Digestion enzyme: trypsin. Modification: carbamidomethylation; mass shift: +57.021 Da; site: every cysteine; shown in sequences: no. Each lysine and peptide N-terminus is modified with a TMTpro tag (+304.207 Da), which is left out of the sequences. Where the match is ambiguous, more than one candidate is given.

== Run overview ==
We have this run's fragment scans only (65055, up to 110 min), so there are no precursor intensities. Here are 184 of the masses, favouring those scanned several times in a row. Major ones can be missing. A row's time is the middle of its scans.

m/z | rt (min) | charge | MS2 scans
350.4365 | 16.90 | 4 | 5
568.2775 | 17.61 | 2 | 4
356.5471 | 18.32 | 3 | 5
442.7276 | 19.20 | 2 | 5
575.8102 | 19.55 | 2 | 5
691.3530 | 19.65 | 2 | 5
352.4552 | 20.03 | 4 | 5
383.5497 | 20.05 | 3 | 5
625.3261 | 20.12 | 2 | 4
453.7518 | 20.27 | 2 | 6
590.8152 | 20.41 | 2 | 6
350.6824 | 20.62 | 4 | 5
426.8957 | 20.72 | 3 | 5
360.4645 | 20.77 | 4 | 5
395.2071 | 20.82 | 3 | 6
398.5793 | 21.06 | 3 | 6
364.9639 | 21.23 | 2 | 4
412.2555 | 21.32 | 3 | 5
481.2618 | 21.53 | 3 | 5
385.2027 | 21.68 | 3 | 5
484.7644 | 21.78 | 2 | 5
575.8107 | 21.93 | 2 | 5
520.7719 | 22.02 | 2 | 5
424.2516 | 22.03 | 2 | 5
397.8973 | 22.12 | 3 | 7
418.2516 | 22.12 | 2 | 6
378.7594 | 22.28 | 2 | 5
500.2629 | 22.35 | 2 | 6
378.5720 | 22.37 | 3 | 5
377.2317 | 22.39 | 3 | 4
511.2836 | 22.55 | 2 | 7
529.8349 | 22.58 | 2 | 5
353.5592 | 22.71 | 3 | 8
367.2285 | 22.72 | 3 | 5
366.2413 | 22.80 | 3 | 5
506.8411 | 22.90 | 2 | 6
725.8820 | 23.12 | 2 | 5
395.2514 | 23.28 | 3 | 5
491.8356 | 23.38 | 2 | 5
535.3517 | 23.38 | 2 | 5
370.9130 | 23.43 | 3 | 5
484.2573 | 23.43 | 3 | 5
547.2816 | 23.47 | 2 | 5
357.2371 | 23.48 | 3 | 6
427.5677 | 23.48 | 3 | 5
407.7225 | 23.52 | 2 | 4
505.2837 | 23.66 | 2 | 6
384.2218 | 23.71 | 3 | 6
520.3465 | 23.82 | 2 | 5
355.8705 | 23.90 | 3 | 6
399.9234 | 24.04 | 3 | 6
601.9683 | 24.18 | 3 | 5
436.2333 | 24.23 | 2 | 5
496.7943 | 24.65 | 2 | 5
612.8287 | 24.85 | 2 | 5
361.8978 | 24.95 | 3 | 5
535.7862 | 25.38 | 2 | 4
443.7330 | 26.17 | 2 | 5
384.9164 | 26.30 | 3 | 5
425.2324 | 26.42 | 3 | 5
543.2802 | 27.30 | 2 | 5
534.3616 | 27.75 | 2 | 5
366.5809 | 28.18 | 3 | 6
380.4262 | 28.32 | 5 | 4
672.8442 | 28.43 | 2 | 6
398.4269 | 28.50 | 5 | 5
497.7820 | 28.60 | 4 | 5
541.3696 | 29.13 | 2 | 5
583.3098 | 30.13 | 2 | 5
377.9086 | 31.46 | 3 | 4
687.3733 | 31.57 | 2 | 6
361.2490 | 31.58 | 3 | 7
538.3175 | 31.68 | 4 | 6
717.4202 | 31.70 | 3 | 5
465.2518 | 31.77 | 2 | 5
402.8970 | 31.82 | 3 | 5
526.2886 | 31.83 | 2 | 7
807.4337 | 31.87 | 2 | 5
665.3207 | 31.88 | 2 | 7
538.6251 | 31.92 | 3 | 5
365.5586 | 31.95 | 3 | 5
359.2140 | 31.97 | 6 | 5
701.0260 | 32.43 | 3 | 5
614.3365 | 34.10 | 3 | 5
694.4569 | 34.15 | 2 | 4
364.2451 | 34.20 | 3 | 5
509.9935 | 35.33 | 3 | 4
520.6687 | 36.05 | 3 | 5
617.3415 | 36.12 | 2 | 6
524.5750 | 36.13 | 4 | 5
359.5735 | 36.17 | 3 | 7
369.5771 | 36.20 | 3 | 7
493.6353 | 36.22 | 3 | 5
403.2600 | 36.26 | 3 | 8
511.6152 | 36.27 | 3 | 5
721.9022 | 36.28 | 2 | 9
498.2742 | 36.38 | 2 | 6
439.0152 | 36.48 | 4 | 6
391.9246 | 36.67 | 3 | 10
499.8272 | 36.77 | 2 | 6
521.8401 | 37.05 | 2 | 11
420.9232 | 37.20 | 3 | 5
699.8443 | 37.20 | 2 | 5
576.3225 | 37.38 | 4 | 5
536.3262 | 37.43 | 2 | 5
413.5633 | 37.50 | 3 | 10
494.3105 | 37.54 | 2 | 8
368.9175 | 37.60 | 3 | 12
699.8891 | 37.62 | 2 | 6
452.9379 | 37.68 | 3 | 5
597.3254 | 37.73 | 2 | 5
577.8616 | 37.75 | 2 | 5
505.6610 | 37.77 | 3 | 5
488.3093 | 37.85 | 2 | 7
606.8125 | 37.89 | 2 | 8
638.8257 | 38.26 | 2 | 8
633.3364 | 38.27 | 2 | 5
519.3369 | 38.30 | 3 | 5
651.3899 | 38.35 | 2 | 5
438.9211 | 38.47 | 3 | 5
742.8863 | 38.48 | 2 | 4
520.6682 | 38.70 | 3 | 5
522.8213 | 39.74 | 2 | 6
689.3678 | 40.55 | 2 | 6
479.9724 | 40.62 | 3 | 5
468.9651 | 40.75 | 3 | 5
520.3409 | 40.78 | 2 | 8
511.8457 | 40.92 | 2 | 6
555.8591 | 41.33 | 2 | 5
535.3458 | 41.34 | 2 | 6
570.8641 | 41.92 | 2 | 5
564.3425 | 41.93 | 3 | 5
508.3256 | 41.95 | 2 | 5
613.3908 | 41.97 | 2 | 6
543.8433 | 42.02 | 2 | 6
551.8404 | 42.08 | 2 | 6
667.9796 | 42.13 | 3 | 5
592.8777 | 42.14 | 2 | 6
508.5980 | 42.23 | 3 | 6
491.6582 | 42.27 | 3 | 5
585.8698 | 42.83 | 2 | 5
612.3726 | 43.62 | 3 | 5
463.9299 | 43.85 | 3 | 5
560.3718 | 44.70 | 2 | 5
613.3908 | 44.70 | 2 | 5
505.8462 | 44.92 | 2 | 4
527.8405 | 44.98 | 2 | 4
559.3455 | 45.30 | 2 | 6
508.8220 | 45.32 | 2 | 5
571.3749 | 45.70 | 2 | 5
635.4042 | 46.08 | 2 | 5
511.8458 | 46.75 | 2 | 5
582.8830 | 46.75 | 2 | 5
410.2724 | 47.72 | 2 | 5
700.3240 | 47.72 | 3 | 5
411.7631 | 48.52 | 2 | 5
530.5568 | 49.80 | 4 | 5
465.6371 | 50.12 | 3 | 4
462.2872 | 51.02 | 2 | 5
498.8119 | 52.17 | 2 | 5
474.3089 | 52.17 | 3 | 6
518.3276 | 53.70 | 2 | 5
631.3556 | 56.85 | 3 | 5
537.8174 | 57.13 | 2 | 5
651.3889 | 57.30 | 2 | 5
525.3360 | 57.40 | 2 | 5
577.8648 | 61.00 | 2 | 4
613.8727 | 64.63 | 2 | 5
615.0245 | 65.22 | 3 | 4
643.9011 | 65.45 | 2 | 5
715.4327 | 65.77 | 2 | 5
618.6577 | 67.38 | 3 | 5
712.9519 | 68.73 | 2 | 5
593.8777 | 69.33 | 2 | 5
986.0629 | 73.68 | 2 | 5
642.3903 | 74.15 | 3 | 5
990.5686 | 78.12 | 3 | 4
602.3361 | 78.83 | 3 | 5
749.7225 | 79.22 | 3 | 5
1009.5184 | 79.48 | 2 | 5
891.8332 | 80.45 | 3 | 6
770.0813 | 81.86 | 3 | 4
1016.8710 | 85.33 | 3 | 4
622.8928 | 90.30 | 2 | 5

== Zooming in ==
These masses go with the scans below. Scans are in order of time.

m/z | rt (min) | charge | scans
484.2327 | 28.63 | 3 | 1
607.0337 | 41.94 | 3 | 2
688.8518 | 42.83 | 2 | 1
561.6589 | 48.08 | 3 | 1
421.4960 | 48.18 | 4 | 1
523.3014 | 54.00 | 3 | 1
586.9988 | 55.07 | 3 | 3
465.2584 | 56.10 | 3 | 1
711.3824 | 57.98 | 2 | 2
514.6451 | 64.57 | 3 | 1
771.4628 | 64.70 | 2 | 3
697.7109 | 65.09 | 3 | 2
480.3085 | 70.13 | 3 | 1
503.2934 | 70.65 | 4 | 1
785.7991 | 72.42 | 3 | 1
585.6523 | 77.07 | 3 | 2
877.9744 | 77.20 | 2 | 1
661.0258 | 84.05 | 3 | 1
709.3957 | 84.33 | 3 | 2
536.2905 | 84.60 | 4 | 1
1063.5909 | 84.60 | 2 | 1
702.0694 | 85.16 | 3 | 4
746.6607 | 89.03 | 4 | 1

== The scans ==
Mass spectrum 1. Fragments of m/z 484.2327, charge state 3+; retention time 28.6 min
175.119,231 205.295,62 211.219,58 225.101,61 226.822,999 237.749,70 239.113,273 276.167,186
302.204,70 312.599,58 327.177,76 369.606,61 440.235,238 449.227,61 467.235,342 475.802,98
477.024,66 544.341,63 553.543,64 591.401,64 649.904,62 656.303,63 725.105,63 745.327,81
Putative peptide: not identified

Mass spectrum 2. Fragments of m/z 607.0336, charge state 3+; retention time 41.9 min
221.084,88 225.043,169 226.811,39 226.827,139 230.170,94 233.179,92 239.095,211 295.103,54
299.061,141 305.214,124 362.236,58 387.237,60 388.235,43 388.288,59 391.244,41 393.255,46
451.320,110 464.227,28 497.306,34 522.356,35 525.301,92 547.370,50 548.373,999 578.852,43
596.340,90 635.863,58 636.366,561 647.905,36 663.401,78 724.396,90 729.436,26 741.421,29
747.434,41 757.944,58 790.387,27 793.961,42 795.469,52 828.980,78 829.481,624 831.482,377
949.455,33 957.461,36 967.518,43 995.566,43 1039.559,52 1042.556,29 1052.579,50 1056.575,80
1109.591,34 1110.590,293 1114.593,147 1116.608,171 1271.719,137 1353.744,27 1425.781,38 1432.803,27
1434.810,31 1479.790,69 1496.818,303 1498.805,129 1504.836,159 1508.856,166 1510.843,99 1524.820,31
Putative peptide: GYAQKDPK
Est. probability: 99%
Labelled peaks:
221.084,88[n/a] 225.043,169[n/a] 226.811,39[n/a] 226.827,139[n/a] 230.170,94[n/a] 233.179,92[n/a] 239.095,211[n/a] 295.103,54[n/a]
299.061,141[n/a] 305.214,124[tag ion] 362.236,58[b(1)] 387.237,60[n/a] 388.235,43[n/a] 388.288,59[n/a] 391.244,41[n/a] 393.255,46[n/a]
451.320,110[y(1)] 464.227,28[n/a] 497.306,34[a(2)] 522.356,35[n/a] 525.301,92[b(2)] 547.370,50[n/a] 548.373,999[y(2)] 578.852,43[b(5)++]
596.340,90[b(3)] 635.863,58[n/a] 636.366,561[b(6)++] 647.905,36[y(6)++] 663.401,78[y(3)] 724.396,90[b(4)] 729.436,26[y(7)++] 741.421,29[n/a]
747.434,41[internal AQKD] 757.944,58[n/a] 790.387,27[n/a] 793.961,42[n/a] 795.469,52[internal YAQK] 828.980,78[n/a] 829.481,624[n/a] 831.482,377[n/a]
949.455,33[n/a] 957.461,36[n/a] 967.518,43[n/a] 995.566,43[n/a] 1039.559,52[n/a] 1042.556,29[n/a] 1052.579,50[n/a] 1056.575,80[n/a]
1109.591,34[n/a] 1110.590,293[n/a] 1114.593,147[n/a] 1116.608,171[n/a] 1271.719,137[b(6)] 1353.744,27[n/a] 1425.781,38[n/a] 1432.803,27[n/a]
1434.810,31[n/a] 1479.790,69[n/a] 1496.818,303[n/a] 1498.805,129[n/a] 1504.836,159[n/a] 1508.856,166[n/a] 1510.843,99[n/a] 1524.820,31[n/a]

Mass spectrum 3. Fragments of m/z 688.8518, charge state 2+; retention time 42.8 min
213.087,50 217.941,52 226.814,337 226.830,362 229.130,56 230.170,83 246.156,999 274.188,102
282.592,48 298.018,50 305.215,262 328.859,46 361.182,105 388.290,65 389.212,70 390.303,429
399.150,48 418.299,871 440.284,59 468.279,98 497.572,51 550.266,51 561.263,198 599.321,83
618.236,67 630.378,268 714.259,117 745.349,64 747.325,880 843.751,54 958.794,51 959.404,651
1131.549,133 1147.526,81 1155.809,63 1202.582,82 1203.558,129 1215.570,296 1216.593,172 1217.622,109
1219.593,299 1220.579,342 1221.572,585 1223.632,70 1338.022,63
Putative peptide: IPDGQ(deam)AEDAR
Est. probability: 98%
Labelled peaks:
213.087,50[internal PD] 217.941,52[n/a] 226.814,337[n/a] 226.830,362[n/a] 229.130,56[y(2)-NH3] 230.170,83[n/a] 246.156,999[y(2)] 274.188,102[n/a]
282.592,48[n/a] 298.018,50[n/a] 305.215,262[tag ion] 328.859,46[n/a] 361.182,105[y(3)] 388.290,65[n/a] 389.212,70[n/a] 390.303,429[a(1)]
399.150,48[internal PDGQ(deam)] 418.299,871[b(1)] 440.284,59[n/a] 468.279,98[n/a] 497.572,51[n/a] 550.266,51[n/a] 561.263,198[y(5)] 599.321,83[n/a]
618.236,67[n/a] 630.378,268[b(3)] 714.259,117[n/a] 745.349,64[n/a] 747.325,880[y(7)] 843.751,54[n/a] 958.794,51[n/a] 959.404,651[y(9)]
1131.549,133[b(8)] 1147.526,81[n/a] 1155.809,63[n/a] 1202.582,82[b(9)] 1203.558,129[n/a] 1215.570,296[n/a] 1216.593,172[n/a] 1217.622,109[n/a]
1219.593,299[n/a] 1220.579,342[n/a] 1221.572,585[n/a] 1223.632,70[n/a] 1338.022,63[n/a]

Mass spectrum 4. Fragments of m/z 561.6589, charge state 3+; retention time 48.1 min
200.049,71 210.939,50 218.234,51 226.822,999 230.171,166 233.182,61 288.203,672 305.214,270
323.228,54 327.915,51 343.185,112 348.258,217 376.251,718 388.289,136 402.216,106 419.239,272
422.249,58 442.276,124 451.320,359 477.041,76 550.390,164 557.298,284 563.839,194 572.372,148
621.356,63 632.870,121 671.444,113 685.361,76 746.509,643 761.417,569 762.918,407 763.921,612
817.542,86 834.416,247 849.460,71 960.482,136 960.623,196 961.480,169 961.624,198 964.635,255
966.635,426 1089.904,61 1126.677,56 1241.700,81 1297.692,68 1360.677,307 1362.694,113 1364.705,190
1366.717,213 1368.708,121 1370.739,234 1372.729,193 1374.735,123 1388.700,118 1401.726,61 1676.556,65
Putative peptide: HDQFKPFR
Est. probability: 90%
Labelled peaks:
200.049,71[n/a] 210.939,50[n/a] 218.234,51[n/a] 226.822,999[n/a] 230.171,166[n/a] 233.182,61[n/a] 288.203,672[n/a] 305.214,270[tag ion]
323.228,54[n/a] 327.915,51[n/a] 343.185,112[b(3)++] 348.258,217[n/a] 376.251,718[n/a] 388.289,136[n/a] 402.216,106[y(3)-NH3] 419.239,272[y(3)]
422.249,58[n/a] 442.276,124[b(1)] 451.320,359[n/a] 477.041,76[n/a] 550.390,164[n/a] 557.298,284[b(2)] 563.839,194[y(6)++] 572.372,148[n/a]
621.356,63[y(7)++] 632.870,121[b(5)++] 671.444,113[n/a] 685.361,76[b(3)] 746.509,643[n/a] 761.417,569[n/a] 762.918,407[n/a] 763.921,612[n/a]
817.542,86[n/a] 834.416,247[n/a] 849.460,71[n/a] 960.482,136[n/a] 960.623,196[n/a] 961.480,169[n/a] 961.624,198[n/a] 964.635,255[n/a]
966.635,426[n/a] 1089.904,61[n/a] 1126.677,56[y(6)] 1241.700,81[y(7)] 1297.692,68[n/a] 1360.677,307[n/a] 1362.694,113[n/a] 1364.705,190[n/a]
1366.717,213[n/a] 1368.708,121[n/a] 1370.739,234[n/a] 1372.729,193[n/a] 1374.735,123[n/a] 1388.700,118[n/a] 1401.726,61[n/a] 1676.556,65[n/a]

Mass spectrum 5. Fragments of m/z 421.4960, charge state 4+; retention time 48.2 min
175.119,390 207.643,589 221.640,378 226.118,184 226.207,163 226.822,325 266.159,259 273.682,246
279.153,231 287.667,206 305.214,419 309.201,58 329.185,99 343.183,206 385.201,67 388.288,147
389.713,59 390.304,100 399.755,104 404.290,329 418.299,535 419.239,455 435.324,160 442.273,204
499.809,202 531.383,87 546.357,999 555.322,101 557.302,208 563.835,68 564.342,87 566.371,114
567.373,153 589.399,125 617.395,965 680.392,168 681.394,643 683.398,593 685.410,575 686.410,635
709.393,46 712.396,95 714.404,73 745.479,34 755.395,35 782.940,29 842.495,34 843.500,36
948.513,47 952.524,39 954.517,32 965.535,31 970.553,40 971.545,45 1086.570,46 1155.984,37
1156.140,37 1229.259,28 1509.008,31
The same neutral mass as scan 4, in a different charge state and at about the same time. Recurring here: that scan's b(1), b(2), b(3)++, y(3) and y(6)++.
Putative peptide: HDQFKPFR
Est. probability: 99%
Labelled peaks:
175.119,390[y(1)] 207.643,589[n/a] 221.640,378[b(1)++] 226.118,184[n/a] 226.207,163[n/a] 226.822,325[n/a] 266.159,259[n/a] 273.682,246[n/a]
279.153,231[b(2)++] 287.667,206[n/a] 305.214,419[tag ion] 309.201,58[n/a] 329.185,99[n/a] 343.183,206[b(3)++] 385.201,67[n/a] 388.288,147[n/a]
389.713,59[n/a] 390.304,100[n/a] 399.755,104[n/a] 404.290,329[n/a] 418.299,535[n/a] 419.239,455[y(3)] 435.324,160[n/a] 442.273,204[b(1)]
499.809,202[y(5)++] 531.383,87[n/a] 546.357,999[n/a] 555.322,101[y(6)-NH3++] 557.302,208[b(2)] 563.835,68[y(6)++] 564.342,87[y(6)++ 13C] 566.371,114[n/a]
567.373,153[n/a] 589.399,125[n/a] 617.395,965[n/a] 680.392,168[n/a] 681.394,643[b(6)++] 683.398,593[n/a] 685.410,575[n/a] 686.410,635[n/a]
709.393,46[n/a] 712.396,95[n/a] 714.404,73[n/a] 745.479,34[n/a] 755.395,35[n/a] 782.940,29[n/a] 842.495,34[n/a] 843.500,36[n/a]
948.513,47[n/a] 952.524,39[n/a] 954.517,32[n/a] 965.535,31[n/a] 970.553,40[n/a] 971.545,45[n/a] 1086.570,46[n/a] 1155.984,37[n/a]
1156.140,37[n/a] 1229.259,28[n/a] 1509.008,31[n/a]

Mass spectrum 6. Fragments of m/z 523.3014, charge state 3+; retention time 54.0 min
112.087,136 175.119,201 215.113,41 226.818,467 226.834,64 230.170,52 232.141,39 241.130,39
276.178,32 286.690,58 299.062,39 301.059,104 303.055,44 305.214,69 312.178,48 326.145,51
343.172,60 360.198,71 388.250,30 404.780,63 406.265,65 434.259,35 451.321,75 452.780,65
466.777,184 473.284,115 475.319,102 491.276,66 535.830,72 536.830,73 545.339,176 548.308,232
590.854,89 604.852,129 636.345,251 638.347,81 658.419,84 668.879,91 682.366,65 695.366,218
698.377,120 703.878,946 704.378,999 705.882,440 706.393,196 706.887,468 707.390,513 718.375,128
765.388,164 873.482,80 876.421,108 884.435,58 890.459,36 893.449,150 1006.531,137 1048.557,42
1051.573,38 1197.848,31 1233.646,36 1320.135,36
Putative peptide: TRLQEYLQGR
Est. probability: 99%
Labelled peaks:
112.087,136[immonium R-NH3] 175.119,201[y(1)] 215.113,41[y(2)-NH3] 226.818,467[n/a] 226.834,64[n/a] 230.170,52[n/a] 232.141,39[y(2)] 241.130,39[n/a]
276.178,32[n/a] 286.690,58[n/a] 299.062,39[n/a] 301.059,104[n/a] 303.055,44[n/a] 305.214,69[tag ion] 312.178,48[n/a] 326.145,51[n/a]
343.172,60[y(3)-NH3] 360.198,71[y(3)] 388.250,30[n/a] 404.780,63[n/a] 406.265,65[b(1)] 434.259,35[n/a] 451.321,75[n/a] 452.780,65[n/a]
466.777,184[b(5)++] 473.284,115[y(4)] 475.319,102[n/a] 491.276,66[n/a] 535.830,72[n/a] 536.830,73[n/a] 545.339,176[b(2)-NH3] 548.308,232[b(6)++]
590.854,89[n/a] 604.852,129[b(7)++] 636.345,251[y(5)] 638.347,81[n/a] 658.419,84[b(3)-NH3] 668.879,91[b(8)++] 682.366,65[n/a] 695.366,218[n/a]
698.377,120[n/a] 703.878,946[n/a] 704.378,999[n/a] 705.882,440[n/a] 706.393,196[n/a] 706.887,468[n/a] 707.390,513[n/a] 718.375,128[n/a]
765.388,164[y(6)] 873.482,80[n/a] 876.421,108[y(7)-NH3] 884.435,58[n/a] 890.459,36[n/a] 893.449,150[y(7)] 1006.531,137[y(8)] 1048.557,42[n/a]
1051.573,38[n/a] 1197.848,31[n/a] 1233.646,36[n/a] 1320.135,36[n/a]

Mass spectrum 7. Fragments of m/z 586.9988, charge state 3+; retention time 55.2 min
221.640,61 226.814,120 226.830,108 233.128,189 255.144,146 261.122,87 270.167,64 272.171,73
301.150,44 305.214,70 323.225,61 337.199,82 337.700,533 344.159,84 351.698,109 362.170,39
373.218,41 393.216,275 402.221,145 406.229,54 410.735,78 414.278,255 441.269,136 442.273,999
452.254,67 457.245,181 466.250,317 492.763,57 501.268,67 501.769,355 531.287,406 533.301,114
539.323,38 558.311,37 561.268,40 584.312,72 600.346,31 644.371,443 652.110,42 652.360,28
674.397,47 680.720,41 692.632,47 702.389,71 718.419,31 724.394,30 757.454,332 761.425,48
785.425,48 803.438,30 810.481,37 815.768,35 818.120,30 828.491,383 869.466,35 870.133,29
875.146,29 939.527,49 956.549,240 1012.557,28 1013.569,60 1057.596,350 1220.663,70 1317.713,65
Putative peptide: HPYTQALLSATPR
Est. probability: 99%
Labelled peaks:
221.640,61[b(1)++] 226.814,120[n/a] 226.830,108[n/a] 233.128,189[internal PY-CO] 255.144,146[y(2)-NH3] 261.122,87[internal PY] 270.167,64[b(2)++] 272.171,73[y(2)]
301.150,44[internal TQA] 305.214,70[tag ion] 323.225,61[n/a] 337.199,82[n/a] 337.700,533[n/a] 344.159,84[internal PYT-H2O] 351.698,109[b(3)++] 362.170,39[internal PYT]
373.218,41[y(3)] 393.216,275[b(4)-H2O++] 402.221,145[b(4)++] 406.229,54[n/a] 410.735,78[n/a] 414.278,255[a(1)] 441.269,136[n/a] 442.273,999[b(1)]
452.254,67[n/a] 457.245,181[b(5)-H2O++] 466.250,317[b(5)++] 492.763,57[b(6)-H2O++] 501.268,67[n/a] 501.769,355[b(6)++] 531.287,406[y(5)] 533.301,114[n/a]
539.323,38[b(2)] 558.311,37[b(7)++] 561.268,40[internal PYTQA] 584.312,72[n/a] 600.346,31[n/a] 644.371,443[y(6)] 652.110,42[n/a] 652.360,28[n/a]
674.397,47[a(3)] 680.720,41[n/a] 692.632,47[n/a] 702.389,71[b(3)] 718.419,31[n/a] 724.394,30[n/a] 757.454,332[y(7)] 761.425,48[n/a]
785.425,48[b(4)-H2O] 803.438,30[b(4)] 810.481,37[y(8)-H2O] 815.768,35[n/a] 818.120,30[n/a] 828.491,383[y(8)] 869.466,35[n/a] 870.133,29[n/a]
875.146,29[n/a] 939.527,49[y(9)-NH3] 956.549,240[y(9)] 1012.557,28[n/a] 1013.569,60[n/a] 1057.596,350[y(10)] 1220.663,70[y(11)] 1317.713,65[y(12)]

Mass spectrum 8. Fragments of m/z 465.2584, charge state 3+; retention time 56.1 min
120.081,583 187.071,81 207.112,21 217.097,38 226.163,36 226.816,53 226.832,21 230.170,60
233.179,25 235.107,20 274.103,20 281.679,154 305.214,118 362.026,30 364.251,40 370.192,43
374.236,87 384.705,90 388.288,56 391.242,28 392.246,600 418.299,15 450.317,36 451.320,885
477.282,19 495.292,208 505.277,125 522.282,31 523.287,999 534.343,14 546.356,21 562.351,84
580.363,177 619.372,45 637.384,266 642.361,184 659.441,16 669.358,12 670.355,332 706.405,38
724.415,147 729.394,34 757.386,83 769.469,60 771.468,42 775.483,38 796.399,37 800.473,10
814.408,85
Putative peptide: SMFSGEK
Est. probability: 99%
Labelled peaks:
120.081,583[immonium F] 187.071,81[internal GE] 207.112,21[internal FS-CO] 217.097,38[internal FS-H2O] 226.163,36[y(1)++] 226.816,53[n/a] 226.832,21[n/a] 230.170,60[n/a]
233.179,25[n/a] 235.107,20[internal FS] 274.103,20[internal SGE] 281.679,154[y(2)-H2O++] 305.214,118[tag ion] 362.026,30[n/a] 364.251,40[a(1)] 370.192,43[n/a]
374.236,87[n/a] 384.705,90[n/a] 388.288,56[n/a] 391.242,28[n/a] 392.246,600[b(1)] 418.299,15[n/a] 450.317,36[n/a] 451.320,885[y(1)]
477.282,19[n/a] 495.292,208[a(2)] 505.277,125[b(2)-H2O] 522.282,31[n/a] 523.287,999[b(2)] 534.343,14[n/a] 546.356,21[n/a] 562.351,84[y(2)-H2O]
580.363,177[y(2)] 619.372,45[y(3)-H2O] 637.384,266[y(3)] 642.361,184[a(3)] 659.441,16[n/a] 669.358,12[n/a] 670.355,332[b(3)] 706.405,38[y(4)-H2O]
724.415,147[y(4)] 729.394,34[a(4)] 757.386,83[b(4)] 769.469,60[n/a] 771.468,42[n/a] 775.483,38[n/a] 796.399,37[b(5)-H2O] 800.473,10[n/a]
814.408,85[b(5)]

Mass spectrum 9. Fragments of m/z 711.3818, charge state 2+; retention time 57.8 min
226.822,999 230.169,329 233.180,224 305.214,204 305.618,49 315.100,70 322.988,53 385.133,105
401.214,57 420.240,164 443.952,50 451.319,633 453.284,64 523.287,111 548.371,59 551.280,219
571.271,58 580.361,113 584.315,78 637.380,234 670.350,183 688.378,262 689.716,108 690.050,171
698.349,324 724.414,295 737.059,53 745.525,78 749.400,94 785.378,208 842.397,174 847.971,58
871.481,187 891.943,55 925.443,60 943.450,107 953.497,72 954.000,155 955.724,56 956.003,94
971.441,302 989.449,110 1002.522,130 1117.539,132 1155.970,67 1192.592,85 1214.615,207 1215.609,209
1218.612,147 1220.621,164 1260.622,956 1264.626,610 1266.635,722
Compared with scan 8, this peptide measures about 28.00 Da heavier. Recurring here: scan 8's y(1), y(2), y(3) and y(4). Moved by the same mass: scan 8's b(1) to 420.240, b(2) to 551.280, b(3) to 698.349, b(4) to 785.378, b(5) to 842.397.
Putative peptide: S(fo)MFSGEK
Est. probability: 90%
Labelled peaks:
226.822,999[n/a] 230.169,329[n/a] 233.180,224[n/a] 305.214,204[tag ion] 305.618,49[n/a] 315.100,70[n/a] 322.988,53[n/a] 385.133,105[n/a]
401.214,57[n/a] 420.240,164[b(1)] 443.952,50[n/a] 451.319,633[y(1)] 453.284,64[n/a] 523.287,111[a(2)] 548.371,59[n/a] 551.280,219[b(2)]
571.271,58[n/a] 580.361,113[y(2)] 584.315,78[n/a] 637.380,234[y(3)] 670.350,183[a(3)] 688.378,262[n/a] 689.716,108[n/a] 690.050,171[n/a]
698.349,324[b(3)] 724.414,295[y(4)] 737.059,53[n/a] 745.525,78[n/a] 749.400,94[n/a] 785.378,208[b(4)] 842.397,174[b(5)] 847.971,58[n/a]
871.481,187[y(5)] 891.943,55[n/a] 925.443,60[n/a] 943.450,107[a(6)] 953.497,72[n/a] 954.000,155[n/a] 955.724,56[n/a] 956.003,94[n/a]
971.441,302[b(6)] 989.449,110[n/a] 1002.522,130[y(6)] 1117.539,132[n/a] 1155.970,67[n/a] 1192.592,85[n/a] 1214.615,207[n/a] 1215.609,209[n/a]
1218.612,147[n/a] 1220.621,164[n/a] 1260.622,956[n/a] 1264.626,610[n/a] 1266.635,722[n/a]

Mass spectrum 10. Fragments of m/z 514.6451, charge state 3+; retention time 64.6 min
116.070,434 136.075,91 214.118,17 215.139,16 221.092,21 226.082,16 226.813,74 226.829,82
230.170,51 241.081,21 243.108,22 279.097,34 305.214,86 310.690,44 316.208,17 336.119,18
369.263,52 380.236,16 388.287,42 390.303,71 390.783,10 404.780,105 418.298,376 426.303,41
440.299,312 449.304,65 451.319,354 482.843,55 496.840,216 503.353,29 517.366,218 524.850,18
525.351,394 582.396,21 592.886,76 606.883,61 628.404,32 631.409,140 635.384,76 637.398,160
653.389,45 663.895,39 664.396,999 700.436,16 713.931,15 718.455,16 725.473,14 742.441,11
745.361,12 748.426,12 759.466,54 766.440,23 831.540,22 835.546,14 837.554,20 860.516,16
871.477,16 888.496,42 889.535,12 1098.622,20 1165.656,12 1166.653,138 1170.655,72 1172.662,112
Putative peptide: KAALGYDVP
Est. probability: 99%
Labelled peaks:
116.070,434[y(1)] 136.075,91[immonium Y] 214.118,17[n/a] 215.139,16[y(2)] 221.092,21[internal GY] 226.082,16[n/a] 226.813,74[n/a] 226.829,82[n/a]
230.170,51[n/a] 241.081,21[n/a] 243.108,22[n/a] 279.097,34[internal YD] 305.214,86[tag ion] 310.690,44[n/a] 316.208,17[n/a] 336.119,18[internal GYD]
369.263,52[b(1)++] 380.236,16[n/a] 388.287,42[n/a] 390.303,71[n/a] 390.783,10[n/a] 404.780,105[b(2)++] 418.298,376[n/a] 426.303,41[n/a]
440.299,312[b(3)++] 449.304,65[n/a] 451.319,354[n/a] 482.843,55[n/a] 496.840,216[b(4)++] 503.353,29[n/a] 517.366,218[n/a] 524.850,18[n/a]
525.351,394[b(5)++] 582.396,21[n/a] 592.886,76[n/a] 606.883,61[b(6)++] 628.404,32[n/a] 631.409,140[n/a] 635.384,76[n/a] 637.398,160[n/a]
653.389,45[n/a] 663.895,39[n/a] 664.396,999[b(7)++] 700.436,16[n/a] 713.931,15[b(8)++] 718.455,16[n/a] 725.473,14[n/a] 742.441,11[n/a]
745.361,12[n/a] 748.426,12[n/a] 759.466,54[n/a] 766.440,23[n/a] 831.540,22[n/a] 835.546,14[n/a] 837.554,20[n/a] 860.516,16[n/a]
871.477,16[n/a] 888.496,42[n/a] 889.535,12[n/a] 1098.622,20[n/a] 1165.656,12[n/a] 1166.653,138[n/a] 1170.655,72[n/a] 1172.662,112[n/a]

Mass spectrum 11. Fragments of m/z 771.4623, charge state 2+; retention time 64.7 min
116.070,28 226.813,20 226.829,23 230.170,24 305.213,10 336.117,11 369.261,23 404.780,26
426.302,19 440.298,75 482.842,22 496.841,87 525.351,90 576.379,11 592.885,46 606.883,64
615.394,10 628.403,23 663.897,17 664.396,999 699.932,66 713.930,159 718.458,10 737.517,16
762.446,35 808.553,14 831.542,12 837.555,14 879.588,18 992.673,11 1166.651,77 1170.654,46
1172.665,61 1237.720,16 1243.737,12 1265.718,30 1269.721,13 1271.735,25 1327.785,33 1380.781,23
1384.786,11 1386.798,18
The same neutral mass as scan 10, at another charge and at about the same time. Shared peaks include scan 10's b(4)++, b(5)++, b(6)++, b(7)++, b(8)++ and y(1).
Putative peptide: KAALGYDVP
Est. probability: 99%
Labelled peaks:
116.070,28[y(1)] 226.813,20[n/a] 226.829,23[n/a] 230.170,24[n/a] 305.213,10[tag ion] 336.117,11[internal GYD] 369.261,23[n/a] 404.780,26[n/a]
426.302,19[n/a] 440.298,75[n/a] 482.842,22[n/a] 496.841,87[b(4)++] 525.351,90[b(5)++] 576.379,11[n/a] 592.885,46[n/a] 606.883,64[b(6)++]
615.394,10[n/a] 628.403,23[n/a] 663.897,17[n/a] 664.396,999[b(7)++] 699.932,66[n/a] 713.930,159[b(8)++] 718.458,10[n/a] 737.517,16[b(1)]
762.446,35[n/a] 808.553,14[b(2)] 831.542,12[n/a] 837.555,14[n/a] 879.588,18[b(3)] 992.673,11[b(4)] 1166.651,77[n/a] 1170.654,46[n/a]
1172.665,61[n/a] 1237.720,16[n/a] 1243.737,12[n/a] 1265.718,30[n/a] 1269.721,13[n/a] 1271.735,25[n/a] 1327.785,33[b(7)] 1380.781,23[n/a]
1384.786,11[n/a] 1386.798,18[n/a]

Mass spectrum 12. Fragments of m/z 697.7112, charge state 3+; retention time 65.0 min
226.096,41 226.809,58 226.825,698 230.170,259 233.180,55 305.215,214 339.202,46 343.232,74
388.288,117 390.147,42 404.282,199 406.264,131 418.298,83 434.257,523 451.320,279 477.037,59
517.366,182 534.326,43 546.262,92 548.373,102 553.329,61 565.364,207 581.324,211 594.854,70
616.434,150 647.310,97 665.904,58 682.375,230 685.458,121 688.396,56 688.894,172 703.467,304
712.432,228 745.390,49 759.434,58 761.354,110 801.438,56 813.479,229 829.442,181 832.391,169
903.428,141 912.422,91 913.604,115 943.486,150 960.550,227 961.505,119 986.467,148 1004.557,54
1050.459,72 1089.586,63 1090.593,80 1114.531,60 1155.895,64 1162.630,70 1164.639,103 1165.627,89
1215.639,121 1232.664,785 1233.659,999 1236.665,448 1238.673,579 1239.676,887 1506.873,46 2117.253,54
Putative peptide: VIVSPLQM(ox)AANTGGQER
Est. probability: 99%
Labelled peaks:
226.096,41[n/a] 226.809,58[n/a] 226.825,698[n/a] 230.170,259[n/a] 233.180,55[n/a] 305.215,214[tag ion] 339.202,46[n/a] 343.232,74[n/a]
388.288,117[n/a] 390.147,42[n/a] 404.282,199[b(1)] 406.264,131[n/a] 418.298,83[n/a] 434.257,523[n/a] 451.320,279[n/a] 477.037,59[n/a]
517.366,182[b(2)] 534.326,43[n/a] 546.262,92[y(5)] 548.373,102[n/a] 553.329,61[n/a] 565.364,207[n/a] 581.324,211[n/a] 594.854,70[n/a]
616.434,150[b(3)] 647.310,97[y(6)] 665.904,58[n/a] 682.375,230[n/a] 685.458,121[b(4)-H2O] 688.396,56[n/a] 688.894,172[n/a] 703.467,304[b(4)]
712.432,228[n/a] 745.390,49[n/a] 759.434,58[n/a] 761.354,110[y(7)] 801.438,56[n/a] 813.479,229[n/a] 829.442,181[n/a] 832.391,169[y(8)]
903.428,141[y(9)] 912.422,91[n/a] 913.604,115[b(6)] 943.486,150[n/a] 960.550,227[n/a] 961.505,119[n/a] 986.467,148[y(10)-CH4SO] 1004.557,54[n/a]
1050.459,72[y(10)] 1089.586,63[n/a] 1090.593,80[n/a] 1114.531,60[n/a] 1155.895,64[n/a] 1162.630,70[n/a] 1164.639,103[n/a] 1165.627,89[n/a]
1215.639,121[n/a] 1232.664,785[n/a] 1233.659,999[n/a] 1236.665,448[n/a] 1238.673,579[n/a] 1239.676,887[n/a] 1506.873,46[n/a] 2117.253,54[n/a]

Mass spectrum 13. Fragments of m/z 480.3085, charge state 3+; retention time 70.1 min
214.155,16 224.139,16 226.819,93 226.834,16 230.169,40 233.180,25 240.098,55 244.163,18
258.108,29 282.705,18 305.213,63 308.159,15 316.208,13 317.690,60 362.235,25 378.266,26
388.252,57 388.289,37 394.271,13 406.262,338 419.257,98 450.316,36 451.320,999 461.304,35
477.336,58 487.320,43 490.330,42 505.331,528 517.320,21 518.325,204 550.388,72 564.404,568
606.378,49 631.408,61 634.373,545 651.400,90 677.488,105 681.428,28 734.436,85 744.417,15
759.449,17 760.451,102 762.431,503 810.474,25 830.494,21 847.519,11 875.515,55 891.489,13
Putative peptide: TVEQLLK
Est. probability: 98%
Labelled peaks:
214.155,16[n/a] 224.139,16[n/a] 226.819,93[n/a] 226.834,16[n/a] 230.169,40[n/a] 233.180,25[n/a] 240.098,55[internal EQ-H2O] 244.163,18[n/a]
258.108,29[internal EQ] 282.705,18[y(2)++] 305.213,63[tag ion] 308.159,15[n/a] 316.208,13[n/a] 317.690,60[n/a] 362.235,25[n/a] 378.266,26[a(1)]
388.252,57[n/a] 388.289,37[n/a] 394.271,13[n/a] 406.262,338[b(1)] 419.257,98[n/a] 450.316,36[n/a] 451.320,999[y(1)] 461.304,35[n/a]
477.336,58[a(2)] 487.320,43[b(2)-H2O] 490.330,42[n/a] 505.331,528[b(2)] 517.320,21[n/a] 518.325,204[n/a] 550.388,72[n/a] 564.404,568[y(2)]
606.378,49[a(3)] 631.408,61[n/a] 634.373,545[b(3)] 651.400,90[n/a] 677.488,105[y(3)] 681.428,28[n/a] 734.436,85[a(4)] 744.417,15[b(4)-H2O]
759.449,17[n/a] 760.451,102[n/a] 762.431,503[b(4)] 810.474,25[n/a] 830.494,21[n/a] 847.519,11[a(5)] 875.515,55[b(5)] 891.489,13[n/a]
Probably co-isolated: NVIEMVK, charge 3, m/z 480.96; its peaks: b(2) at 518.325; y(2) at 550.388; b(3) at 631.408; y(3) at 681.428; b(4) at 760.451; y(4) at 810.474; b(5) at 891.489

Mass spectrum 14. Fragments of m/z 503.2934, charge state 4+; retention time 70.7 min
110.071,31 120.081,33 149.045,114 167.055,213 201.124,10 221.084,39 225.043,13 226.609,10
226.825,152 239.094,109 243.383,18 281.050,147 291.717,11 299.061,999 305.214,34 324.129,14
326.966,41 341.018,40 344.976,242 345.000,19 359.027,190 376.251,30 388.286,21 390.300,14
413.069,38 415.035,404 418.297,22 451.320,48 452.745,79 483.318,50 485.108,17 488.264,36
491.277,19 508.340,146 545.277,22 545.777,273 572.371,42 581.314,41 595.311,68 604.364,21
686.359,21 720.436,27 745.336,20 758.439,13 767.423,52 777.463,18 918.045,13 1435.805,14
Putative peptide: LGYEHADVLSLGK
Est. probability: 99%
Labelled peaks:
110.071,31[immonium H] 120.081,33[n/a] 149.045,114[n/a] 167.055,213[n/a] 201.124,10[n/a] 221.084,39[n/a] 225.043,13[n/a] 226.609,10[n/a]
226.825,152[n/a] 239.094,109[n/a] 243.383,18[n/a] 281.050,147[n/a] 291.717,11[n/a] 299.061,999[n/a] 305.214,34[tag ion] 324.129,14[n/a]
326.966,41[n/a] 341.018,40[n/a] 344.976,242[n/a] 345.000,19[n/a] 359.027,190[n/a] 376.251,30[n/a] 388.286,21[n/a] 390.300,14[a(1)]
413.069,38[n/a] 415.035,404[n/a] 418.297,22[b(1)] 451.320,48[y(1)] 452.745,79[b(5)++] 483.318,50[n/a] 485.108,17[n/a] 488.264,36[b(6)++]
491.277,19[n/a] 508.340,146[y(2)] 545.277,22[n/a] 545.777,273[b(7)++] 572.371,42[n/a] 581.314,41[n/a] 595.311,68[b(8)++] 604.364,21[n/a]
686.359,21[b(10)-H2O++] 720.436,27[n/a] 745.336,20[n/a] 758.439,13[n/a] 767.423,52[b(4)] 777.463,18[n/a] 918.045,13[n/a] 1435.805,14[n/a]

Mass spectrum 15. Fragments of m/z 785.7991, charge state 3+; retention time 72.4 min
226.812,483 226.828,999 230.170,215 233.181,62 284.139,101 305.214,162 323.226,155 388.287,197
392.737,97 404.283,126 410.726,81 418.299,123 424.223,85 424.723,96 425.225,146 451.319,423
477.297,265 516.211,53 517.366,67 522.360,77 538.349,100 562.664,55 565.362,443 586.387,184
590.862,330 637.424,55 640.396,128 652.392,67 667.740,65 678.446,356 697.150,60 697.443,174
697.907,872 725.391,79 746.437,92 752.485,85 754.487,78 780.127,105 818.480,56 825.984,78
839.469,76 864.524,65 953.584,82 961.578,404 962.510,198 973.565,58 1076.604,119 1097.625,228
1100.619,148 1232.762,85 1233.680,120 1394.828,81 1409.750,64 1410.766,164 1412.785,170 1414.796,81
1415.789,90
Putative peptide: KTDLNVDPWINK
Est. probability: 99%
Labelled peaks:
226.812,483[n/a] 226.828,999[n/a] 230.170,215[n/a] 233.181,62[n/a] 284.139,101[n/a] 305.214,162[tag ion] 323.226,155[n/a] 388.287,197[n/a]
392.737,97[n/a] 404.283,126[n/a] 410.726,81[n/a] 418.299,123[n/a] 424.223,85[n/a] 424.723,96[n/a] 425.225,146[n/a] 451.319,423[y(1)]
477.297,265[b(3)++] 516.211,53[n/a] 517.366,67[n/a] 522.360,77[n/a] 538.349,100[n/a] 562.664,55[n/a] 565.362,443[y(2)] 586.387,184[n/a]
590.862,330[b(5)++] 637.424,55[n/a] 640.396,128[b(6)++] 652.392,67[n/a] 667.740,65[n/a] 678.446,356[y(3)] 697.150,60[n/a] 697.443,174[n/a]
697.907,872[b(7)++] 725.391,79[n/a] 746.437,92[b(8)++] 752.485,85[n/a] 754.487,78[n/a] 780.127,105[prec-NH3+++] 818.480,56[n/a] 825.984,78[n/a]
839.469,76[b(9)++] 864.524,65[y(4)] 953.584,82[b(3)] 961.578,404[y(5)] 962.510,198[n/a] 973.565,58[n/a] 1076.604,119[y(6)] 1097.625,228[n/a]
1100.619,148[n/a] 1232.762,85[n/a] 1233.680,120[n/a] 1394.828,81[n/a] 1409.750,64[n/a] 1410.766,164[n/a] 1412.785,170[n/a] 1414.796,81[n/a]
1415.789,90[n/a]

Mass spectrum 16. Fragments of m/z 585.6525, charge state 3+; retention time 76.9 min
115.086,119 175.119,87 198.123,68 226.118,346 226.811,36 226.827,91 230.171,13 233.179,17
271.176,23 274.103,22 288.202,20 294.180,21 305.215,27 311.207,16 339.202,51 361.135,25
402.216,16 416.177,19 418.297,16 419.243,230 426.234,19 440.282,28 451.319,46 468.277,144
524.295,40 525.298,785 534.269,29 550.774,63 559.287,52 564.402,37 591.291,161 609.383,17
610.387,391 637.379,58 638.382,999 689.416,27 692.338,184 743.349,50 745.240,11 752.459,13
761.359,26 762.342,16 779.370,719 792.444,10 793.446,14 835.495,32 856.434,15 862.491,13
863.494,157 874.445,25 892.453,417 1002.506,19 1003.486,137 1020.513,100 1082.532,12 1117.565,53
Putative peptide: YGIPQISTGDMLR
Est. probability: 99%
Labelled peaks:
115.086,119[n/a] 175.119,87[y(1)] 198.123,68[internal PQ-CO] 226.118,346[internal PQ] 226.811,36[n/a] 226.827,91[n/a] 230.171,13[n/a] 233.179,17[n/a]
271.176,23[y(2)-NH3] 274.103,22[internal TGD] 288.202,20[y(2)] 294.180,21[n/a] 305.215,27[tag ion] 311.207,16[n/a] 339.202,51[internal IPQ] 361.135,25[internal STGD]
402.216,16[y(3)-NH3] 416.177,19[n/a] 418.297,16[n/a] 419.243,230[y(3)] 426.234,19[internal PQIS] 440.282,28[a(1)] 451.319,46[n/a] 468.277,144[b(1)]
524.295,40[n/a] 525.298,785[b(2)] 534.269,29[y(4)] 550.774,63[y(10)-NH3++] 559.287,52[y(10)++] 564.402,37[n/a] 591.291,161[y(5)] 609.383,17[n/a]
610.387,391[a(3)] 637.379,58[n/a] 638.382,999[b(3)] 689.416,27[n/a] 692.338,184[y(6)] 743.349,50[n/a] 745.240,11[n/a] 752.459,13[n/a]
761.359,26[y(7)-H2O] 762.342,16[y(7)-NH3] 779.370,719[y(7)] 792.444,10[n/a] 793.446,14[n/a] 835.495,32[a(5)] 856.434,15[n/a] 862.491,13[n/a]
863.494,157[b(5)] 874.445,25[y(8)-H2O] 892.453,417[y(8)] 1002.506,19[y(9)-H2O] 1003.486,137[y(9)-NH3] 1020.513,100[y(9)] 1082.532,12[n/a] 1117.565,53[y(10)]

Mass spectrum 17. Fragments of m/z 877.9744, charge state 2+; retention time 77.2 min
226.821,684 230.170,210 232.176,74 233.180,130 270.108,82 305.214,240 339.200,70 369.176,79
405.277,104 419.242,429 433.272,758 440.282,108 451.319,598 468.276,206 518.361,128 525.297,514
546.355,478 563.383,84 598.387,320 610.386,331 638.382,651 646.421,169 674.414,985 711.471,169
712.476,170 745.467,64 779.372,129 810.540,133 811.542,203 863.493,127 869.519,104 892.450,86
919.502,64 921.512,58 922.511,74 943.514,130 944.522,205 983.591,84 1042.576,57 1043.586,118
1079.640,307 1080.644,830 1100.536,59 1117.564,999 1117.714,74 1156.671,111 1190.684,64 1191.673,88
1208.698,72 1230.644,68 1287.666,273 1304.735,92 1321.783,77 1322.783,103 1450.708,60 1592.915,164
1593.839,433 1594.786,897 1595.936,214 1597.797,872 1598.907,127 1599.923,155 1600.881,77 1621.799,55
Same neutral mass as scan 16, at another charge and at about the same time. Shared peaks include scan 16's b(1), b(2), b(3), b(5), y(3), y(7), y(8) and y(10).
Putative peptide: YGIPQISTGDMLR
Est. probability: 99%
Labelled peaks:
226.821,684[n/a] 230.170,210[n/a] 232.176,74[n/a] 233.180,130[n/a] 270.108,82[n/a] 305.214,240[tag ion] 339.200,70[internal IPQ] 369.176,79[n/a]
405.277,104[n/a] 419.242,429[y(3)] 433.272,758[n/a] 440.282,108[a(1)] 451.319,598[n/a] 468.276,206[b(1)] 518.361,128[n/a] 525.297,514[b(2)]
546.355,478[n/a] 563.383,84[n/a] 598.387,320[n/a] 610.386,331[a(3)] 638.382,651[b(3)] 646.421,169[n/a] 674.414,985[n/a] 711.471,169[n/a]
712.476,170[n/a] 745.467,64[n/a] 779.372,129[y(7)] 810.540,133[n/a] 811.542,203[n/a] 863.493,127[b(5)] 869.519,104[n/a] 892.450,86[y(8)]
919.502,64[n/a] 921.512,58[n/a] 922.511,74[n/a] 943.514,130[n/a] 944.522,205[n/a] 983.591,84[n/a] 1042.576,57[n/a] 1043.586,118[n/a]
1079.640,307[n/a] 1080.644,830[n/a] 1100.536,59[y(10)-NH3] 1117.564,999[y(10)] 1117.714,74[n/a] 1156.671,111[n/a] 1190.684,64[n/a] 1191.673,88[n/a]
1208.698,72[n/a] 1230.644,68[y(11)] 1287.666,273[y(12)] 1304.735,92[n/a] 1321.783,77[n/a] 1322.783,103[n/a] 1450.708,60[b(11)-NH3] 1592.915,164[n/a]
1593.839,433[n/a] 1594.786,897[n/a] 1595.936,214[n/a] 1597.797,872[n/a] 1598.907,127[n/a] 1599.923,155[n/a] 1600.881,77[n/a] 1621.799,55[n/a]
Probably co-isolated: QLQPGDVLFK, charge 2, m/z 877.03; its peaks: y(1) at 451.319; b(2) at 546.355; y(2) at 598.387; b(3) at 674.414; y(3) at 711.471; y(4) at 810.540; b(6) at 943.514; b(7) at 1042.576; y(7) at 1079.640

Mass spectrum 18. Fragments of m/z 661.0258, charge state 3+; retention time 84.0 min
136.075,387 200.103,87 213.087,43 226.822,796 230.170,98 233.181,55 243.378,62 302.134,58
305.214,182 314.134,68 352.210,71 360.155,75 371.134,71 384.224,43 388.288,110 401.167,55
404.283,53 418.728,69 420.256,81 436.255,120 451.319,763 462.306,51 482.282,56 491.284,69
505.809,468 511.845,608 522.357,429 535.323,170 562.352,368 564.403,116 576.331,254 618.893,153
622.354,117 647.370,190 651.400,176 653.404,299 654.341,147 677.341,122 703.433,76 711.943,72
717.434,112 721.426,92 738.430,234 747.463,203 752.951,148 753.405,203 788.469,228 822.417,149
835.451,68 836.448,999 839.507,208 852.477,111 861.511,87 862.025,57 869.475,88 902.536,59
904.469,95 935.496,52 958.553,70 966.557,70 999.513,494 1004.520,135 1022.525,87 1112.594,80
Putative peptide: MVSVDYLMSEAK
Est. probability: 99%
Labelled peaks:
136.075,387[immonium Y] 200.103,87[n/a] 213.087,43[n/a] 226.822,796[n/a] 230.170,98[n/a] 233.181,55[n/a] 243.378,62[n/a] 302.134,58[internal SVD]
305.214,182[tag ion] 314.134,68[n/a] 352.210,71[n/a] 360.155,75[n/a] 371.134,71[n/a] 384.224,43[n/a] 388.288,110[n/a] 401.167,55[n/a]
404.283,53[n/a] 418.728,69[n/a] 420.256,81[n/a] 436.255,120[b(1)] 451.319,763[y(1)] 462.306,51[n/a] 482.282,56[n/a] 491.284,69[n/a]
505.809,468[n/a] 511.845,608[n/a] 522.357,429[y(2)] 535.323,170[b(2)] 562.352,368[n/a] 564.403,116[n/a] 576.331,254[n/a] 618.893,153[n/a]
622.354,117[b(3)] 647.370,190[n/a] 651.400,176[y(3)] 653.404,299[n/a] 654.341,147[n/a] 677.341,122[n/a] 703.433,76[n/a] 711.943,72[n/a]
717.434,112[n/a] 721.426,92[b(4)] 738.430,234[y(4)] 747.463,203[n/a] 752.951,148[n/a] 753.405,203[n/a] 788.469,228[n/a] 822.417,149[n/a]
835.451,68[n/a] 836.448,999[b(5)] 839.507,208[n/a] 852.477,111[n/a] 861.511,87[n/a] 862.025,57[n/a] 869.475,88[y(5)] 902.536,59[n/a]
904.469,95[n/a] 935.496,52[n/a] 958.553,70[n/a] 966.557,70[n/a] 999.513,494[b(6)] 1004.520,135[n/a] 1022.525,87[n/a] 1112.594,80[b(7)]

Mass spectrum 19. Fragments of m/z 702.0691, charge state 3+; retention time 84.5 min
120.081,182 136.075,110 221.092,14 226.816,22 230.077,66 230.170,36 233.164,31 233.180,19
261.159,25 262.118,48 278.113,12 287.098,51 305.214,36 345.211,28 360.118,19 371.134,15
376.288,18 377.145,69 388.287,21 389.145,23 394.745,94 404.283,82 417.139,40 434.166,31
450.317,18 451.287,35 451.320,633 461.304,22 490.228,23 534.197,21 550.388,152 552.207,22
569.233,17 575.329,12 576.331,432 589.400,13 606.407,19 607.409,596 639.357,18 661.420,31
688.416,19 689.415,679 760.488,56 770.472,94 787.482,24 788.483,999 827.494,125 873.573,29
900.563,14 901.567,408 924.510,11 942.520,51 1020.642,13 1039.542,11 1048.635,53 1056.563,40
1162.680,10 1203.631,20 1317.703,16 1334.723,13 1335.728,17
Putative peptide: VGDIVIFNDGYGVK
Est. probability: 99%
Labelled peaks:
120.081,182[immonium F] 136.075,110[immonium Y] 221.092,14[internal GY] 226.816,22[n/a] 230.077,66[internal ND] 230.170,36[n/a] 233.164,31[internal IF-CO] 233.180,19[n/a]
261.159,25[internal IF] 262.118,48[internal FN] 278.113,12[internal GYG] 287.098,51[internal NDG] 305.214,36[tag ion] 345.211,28[n/a] 360.118,19[n/a] 371.134,15[n/a]
376.288,18[a(1)] 377.145,69[internal FND] 388.287,21[n/a] 389.145,23[n/a] 394.745,94[n/a] 404.283,82[b(1)] 417.139,40[n/a] 434.166,31[internal FNDG]
450.317,18[n/a] 451.287,35[n/a] 451.320,633[y(1)] 461.304,22[b(2)] 490.228,23[internal IFND] 534.197,21[n/a] 550.388,152[y(2)] 552.207,22[n/a]
569.233,17[n/a] 575.329,12[n/a] 576.331,432[b(3)] 589.400,13[y(3)-H2O] 606.407,19[n/a] 607.409,596[y(3)] 639.357,18[n/a] 661.420,31[a(4)]
688.416,19[n/a] 689.415,679[b(4)] 760.488,56[a(5)] 770.472,94[y(4)] 787.482,24[n/a] 788.483,999[b(5)] 827.494,125[y(5)] 873.573,29[a(6)]
900.563,14[n/a] 901.567,408[b(6)] 924.510,11[y(6)-H2O] 942.520,51[y(6)] 1020.642,13[a(7)] 1039.542,11[y(7)-NH3] 1048.635,53[b(7)] 1056.563,40[y(7)]
1162.680,10[b(8)] 1203.631,20[y(8)] 1317.703,16[b(10)-NH3] 1334.723,13[b(10)] 1335.728,17[b(10) 13C]

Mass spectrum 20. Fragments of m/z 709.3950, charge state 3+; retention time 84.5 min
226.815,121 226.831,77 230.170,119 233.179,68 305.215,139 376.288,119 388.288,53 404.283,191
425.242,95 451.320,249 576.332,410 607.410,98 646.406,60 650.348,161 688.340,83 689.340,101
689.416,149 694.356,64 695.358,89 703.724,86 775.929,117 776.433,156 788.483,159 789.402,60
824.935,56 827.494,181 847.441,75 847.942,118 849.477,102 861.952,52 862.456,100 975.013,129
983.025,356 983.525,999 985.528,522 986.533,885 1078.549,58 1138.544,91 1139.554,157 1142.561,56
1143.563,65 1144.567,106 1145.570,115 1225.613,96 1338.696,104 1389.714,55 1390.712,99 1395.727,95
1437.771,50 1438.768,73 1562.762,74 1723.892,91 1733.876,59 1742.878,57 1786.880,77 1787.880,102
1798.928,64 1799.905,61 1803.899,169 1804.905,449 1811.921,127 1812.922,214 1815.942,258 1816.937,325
Compared with scan 19, the neutral mass is about 21.98 Da heavier. Recurring here: that scan's b(1), b(3), b(4), b(5), y(1), y(3) and y(5). Moved by the same mass: scan 19's y(7) to 1078.549, y(8) to 1225.613.
Putative peptide: VGDIVIFNDGYGVK, carrying a sodium ion in place of a proton (+21.982 Da) at an undetermined site
Est. probability: 90%
Labelled peaks:
226.815,121[n/a] 226.831,77[n/a] 230.170,119[n/a] 233.179,68[n/a] 305.215,139[tag ion] 376.288,119[a(1)] 388.288,53[n/a] 404.283,191[b(1)]
425.242,95[n/a] 451.320,249[y(1)] 576.332,410[b(3)] 607.410,98[y(3)] 646.406,60[n/a] 650.348,161[n/a] 688.340,83[n/a] 689.340,101[n/a]
689.416,149[b(4)] 694.356,64[n/a] 695.358,89[n/a] 703.724,86[prec-NH3+++] 775.929,117[y(11)++] 776.433,156[y(11)++ 13C] 788.483,159[b(5)] 789.402,60[n/a]
824.935,56[y(12)-NH3++] 827.494,181[y(5)] 847.441,75[n/a] 847.942,118[n/a] 849.477,102[n/a] 861.952,52[y(13)++] 862.456,100[y(13)++ 13C] 975.013,129[n/a]
983.025,356[n/a] 983.525,999[n/a] 985.528,522[n/a] 986.533,885[n/a] 1078.549,58[y(7)] 1138.544,91[n/a] 1139.554,157[n/a] 1142.561,56[n/a]
1143.563,65[n/a] 1144.567,106[n/a] 1145.570,115[n/a] 1225.613,96[y(8)] 1338.696,104[y(9)] 1389.714,55[n/a] 1390.712,99[n/a] 1395.727,95[n/a]
1437.771,50[y(10)] 1438.768,73[y(10) 13C] 1562.762,74[n/a] 1723.892,91[n/a] 1733.876,59[n/a] 1742.878,57[n/a] 1786.880,77[n/a] 1787.880,102[n/a]
1798.928,64[n/a] 1799.905,61[n/a] 1803.899,169[n/a] 1804.905,449[n/a] 1811.921,127[n/a] 1812.922,214[n/a] 1815.942,258[n/a] 1816.937,325[n/a]

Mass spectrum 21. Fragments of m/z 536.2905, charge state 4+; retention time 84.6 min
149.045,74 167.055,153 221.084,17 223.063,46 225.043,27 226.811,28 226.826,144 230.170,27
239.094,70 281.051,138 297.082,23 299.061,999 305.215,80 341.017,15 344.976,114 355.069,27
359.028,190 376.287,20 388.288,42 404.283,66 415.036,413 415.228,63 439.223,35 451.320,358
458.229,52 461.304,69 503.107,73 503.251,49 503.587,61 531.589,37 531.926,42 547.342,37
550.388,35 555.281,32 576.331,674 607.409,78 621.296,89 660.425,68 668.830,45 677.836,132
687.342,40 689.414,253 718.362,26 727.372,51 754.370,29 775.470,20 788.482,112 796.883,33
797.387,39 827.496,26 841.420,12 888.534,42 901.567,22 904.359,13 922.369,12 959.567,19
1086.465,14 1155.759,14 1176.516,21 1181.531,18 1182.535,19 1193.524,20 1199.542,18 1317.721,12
Against scan 19, the neutral mass is about 37.95 Da heavier. The peaks in common include scan 19's b(3), b(4), b(5), b(6), y(1), y(2), y(3) and y(5).
Putative peptide: VGDIVIFNDGYGVK and a calcium ion in place of two protons (+37.947 Da), position not fixed by the fragments
Est. probability: 90%
Labelled peaks:
149.045,74[n/a] 167.055,153[n/a] 221.084,17[n/a] 223.063,46[n/a] 225.043,27[n/a] 226.811,28[n/a] 226.826,144[n/a] 230.170,27[n/a]
239.094,70[n/a] 281.051,138[n/a] 297.082,23[n/a] 299.061,999[n/a] 305.215,80[tag ion] 341.017,15[n/a] 344.976,114[n/a] 355.069,27[n/a]
359.028,190[n/a] 376.287,20[a(1)] 388.288,42[n/a] 404.283,66[b(1)] 415.036,413[n/a] 415.228,63[n/a] 439.223,35[n/a] 451.320,358[y(1)]
458.229,52[n/a] 461.304,69[b(2)] 503.107,73[n/a] 503.251,49[n/a] 503.587,61[n/a] 531.589,37[n/a] 531.926,42[n/a] 547.342,37[n/a]
550.388,35[y(2)] 555.281,32[n/a] 576.331,674[b(3)] 607.409,78[y(3)] 621.296,89[y(8)++] 660.425,68[n/a] 668.830,45[y(9)-H2O++] 677.836,132[y(9)++]
687.342,40[n/a] 689.414,253[b(4)] 718.362,26[y(10)-H2O++] 727.372,51[y(10)++] 754.370,29[n/a] 775.470,20[n/a] 788.482,112[b(5)] 796.883,33[n/a]
797.387,39[n/a] 827.496,26[y(5)] 841.420,12[y(12)++] 888.534,42[n/a] 901.567,22[b(6)] 904.359,13[n/a] 922.369,12[n/a] 959.567,19[n/a]
1086.465,14[n/a] 1155.759,14[n/a] 1176.516,21[n/a] 1181.531,18[n/a] 1182.535,19[n/a] 1193.524,20[n/a] 1199.542,18[n/a] 1317.721,12[n/a]

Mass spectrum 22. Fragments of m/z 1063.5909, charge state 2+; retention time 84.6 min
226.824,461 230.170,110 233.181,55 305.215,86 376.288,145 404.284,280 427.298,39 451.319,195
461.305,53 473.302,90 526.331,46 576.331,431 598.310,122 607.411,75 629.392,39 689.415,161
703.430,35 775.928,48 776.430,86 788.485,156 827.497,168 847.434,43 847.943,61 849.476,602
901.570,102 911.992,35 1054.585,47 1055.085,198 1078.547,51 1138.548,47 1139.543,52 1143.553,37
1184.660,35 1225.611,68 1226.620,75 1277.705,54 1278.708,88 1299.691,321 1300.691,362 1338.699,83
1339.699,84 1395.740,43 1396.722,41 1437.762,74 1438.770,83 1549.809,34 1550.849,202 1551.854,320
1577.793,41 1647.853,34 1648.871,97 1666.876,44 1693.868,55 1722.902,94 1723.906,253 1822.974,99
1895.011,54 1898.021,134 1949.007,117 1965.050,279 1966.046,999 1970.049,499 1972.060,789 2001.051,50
Same neutral mass as scan 20, at another charge and at about the same time. The peaks in common include scan 20's y(1), y(3), y(5), y(7), y(8), y(9), y(10) and y(11)++.
Putative peptide: VGDIVIFNDGYGVK and a sodium ion in place of a proton (+21.982 Da), position not fixed by the fragments
Est. probability: 90%
Labelled peaks:
226.824,461[n/a] 230.170,110[n/a] 233.181,55[n/a] 305.215,86[tag ion] 376.288,145[a(1)] 404.284,280[b(1)] 427.298,39[n/a] 451.319,195[y(1)]
461.305,53[b(2)] 473.302,90[n/a] 526.331,46[n/a] 576.331,431[b(3)] 598.310,122[n/a] 607.411,75[y(3)] 629.392,39[n/a] 689.415,161[b(4)]
703.430,35[n/a] 775.928,48[y(11)++] 776.430,86[y(11)++ 13C] 788.485,156[b(5)] 827.497,168[y(5)] 847.434,43[n/a] 847.943,61[n/a] 849.476,602[n/a]
901.570,102[b(6)] 911.992,35[n/a] 1054.585,47[prec-H2O++] 1055.085,198[prec-NH3++] 1078.547,51[y(7)] 1138.548,47[n/a] 1139.543,52[n/a] 1143.553,37[n/a]
1184.660,35[n/a] 1225.611,68[y(8)] 1226.620,75[y(8) 13C] 1277.705,54[n/a] 1278.708,88[n/a] 1299.691,321[b(9)] 1300.691,362[b(9) 13C] 1338.699,83[y(9)]
1339.699,84[y(9) 13C] 1395.740,43[n/a] 1396.722,41[n/a] 1437.762,74[y(10)] 1438.770,83[y(10) 13C] 1549.809,34[n/a] 1550.849,202[y(11)] 1551.854,320[y(11) 13C]
1577.793,41[n/a] 1647.853,34[y(12)-H2O] 1648.871,97[n/a] 1666.876,44[n/a] 1693.868,55[n/a] 1722.902,94[y(13)] 1723.906,253[n/a] 1822.974,99[n/a]
1895.011,54[n/a] 1898.021,134[n/a] 1949.007,117[n/a] 1965.050,279[n/a] 1966.046,999[n/a] 1970.049,499[n/a] 1972.060,789[n/a] 2001.051,50[n/a]

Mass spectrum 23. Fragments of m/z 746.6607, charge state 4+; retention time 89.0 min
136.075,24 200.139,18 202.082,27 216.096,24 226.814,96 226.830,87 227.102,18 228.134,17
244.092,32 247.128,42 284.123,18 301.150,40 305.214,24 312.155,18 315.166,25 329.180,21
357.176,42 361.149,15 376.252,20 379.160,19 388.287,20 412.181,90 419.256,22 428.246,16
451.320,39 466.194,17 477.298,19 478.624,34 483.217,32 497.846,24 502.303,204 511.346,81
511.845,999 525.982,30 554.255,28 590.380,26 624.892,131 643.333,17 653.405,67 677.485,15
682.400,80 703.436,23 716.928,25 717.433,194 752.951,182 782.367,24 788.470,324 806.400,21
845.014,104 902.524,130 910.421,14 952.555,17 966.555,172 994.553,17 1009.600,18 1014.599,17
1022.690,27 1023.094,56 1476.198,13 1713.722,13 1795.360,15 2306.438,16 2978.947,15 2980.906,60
Putative peptide: ATLKPEGQAALDQLYSQLSNLD
Est. probability: 99%
Labelled peaks:
136.075,24[immonium Y] 200.139,18[internal NL-CO] 202.082,27[internal SN] 216.096,24[internal SQ] 226.814,96[n/a] 226.830,87[n/a] 227.102,18[internal PE] 228.134,17[internal NL]
244.092,32[internal DQ] 247.128,42[y(2)] 284.123,18[internal PEG] 301.150,40[n/a] 305.214,24[tag ion] 312.155,18[n/a] 315.166,25[internal LSN] 329.180,21[internal SQL]
357.176,42[internal LDQ] 361.149,15[internal YSQ-H2O] 376.252,20[b(1)] 379.160,19[internal YSQ] 388.287,20[n/a] 412.181,90[internal PEGQ] 419.256,22[n/a] 428.246,16[n/a]
451.320,39[n/a] 466.194,17[n/a] 477.298,19[b(2)] 478.624,34[n/a] 483.217,32[internal PEGQA] 497.846,24[n/a] 502.303,204[n/a] 511.346,81[n/a]
511.845,999[b(4)++] 525.982,30[n/a] 554.255,28[internal PEGQAA] 590.380,26[b(3)] 624.892,131[b(6)++] 643.333,17[n/a] 653.405,67[b(7)++] 677.485,15[n/a]
682.400,80[n/a] 703.436,23[n/a] 716.928,25[n/a] 717.433,194[b(8)++] 752.951,182[b(9)++] 782.367,24[n/a] 788.470,324[b(10)++] 806.400,21[n/a]
845.014,104[b(11)++] 902.524,130[b(12)++] 910.421,14[n/a] 952.555,17[n/a] 966.555,172[b(13)++] 994.553,17[n/a] 1009.600,18[n/a] 1014.599,17[n/a]
1022.690,27[b(4)] 1023.094,56[b(14)++] 1476.198,13[n/a] 1713.722,13[n/a] 1795.360,15[n/a] 2306.438,16[n/a] 2978.947,15[n/a] 2980.906,60[n/a]

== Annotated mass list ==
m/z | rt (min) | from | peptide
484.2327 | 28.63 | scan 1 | unassigned
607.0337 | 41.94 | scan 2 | GYAQKDPK
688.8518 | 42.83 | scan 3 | IPDGQ(deam)AEDAR
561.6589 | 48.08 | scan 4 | HDQFKPFR
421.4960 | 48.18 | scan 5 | HDQFKPFR
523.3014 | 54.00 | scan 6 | TRLQEYLQGR
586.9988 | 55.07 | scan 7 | HPYTQALLSATPR
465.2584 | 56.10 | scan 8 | SMFSGEK
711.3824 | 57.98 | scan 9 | S(fo)MFSGEK
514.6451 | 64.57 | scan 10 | KAALGYDVP
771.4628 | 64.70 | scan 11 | KAALGYDVP
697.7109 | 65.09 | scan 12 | VIVSPLQM(ox)AANTGGQER
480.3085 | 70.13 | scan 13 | TVEQLLK
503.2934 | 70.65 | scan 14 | LGYEHADVLSLGK
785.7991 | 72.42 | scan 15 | KTDLNVDPWINK
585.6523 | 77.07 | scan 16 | YGIPQISTGDMLR
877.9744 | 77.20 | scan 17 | YGIPQISTGDMLR
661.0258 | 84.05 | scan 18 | MVSVDYLMSEAK
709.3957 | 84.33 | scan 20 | VGDIVIFNDGYGVK with a sodium ion in place of a proton (+21.982 Da) (unlocalised)
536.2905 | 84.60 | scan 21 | VGDIVIFNDGYGVK, carrying a calcium ion in place of two protons (+37.947 Da) at an undetermined site
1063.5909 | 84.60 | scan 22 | VGDIVIFNDGYGVK and a sodium ion in place of a proton (+21.982 Da), position not fixed by the fragments
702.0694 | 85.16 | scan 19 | VGDIVIFNDGYGVK
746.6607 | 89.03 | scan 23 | ATLKPEGQAALDQLYSQLSNLD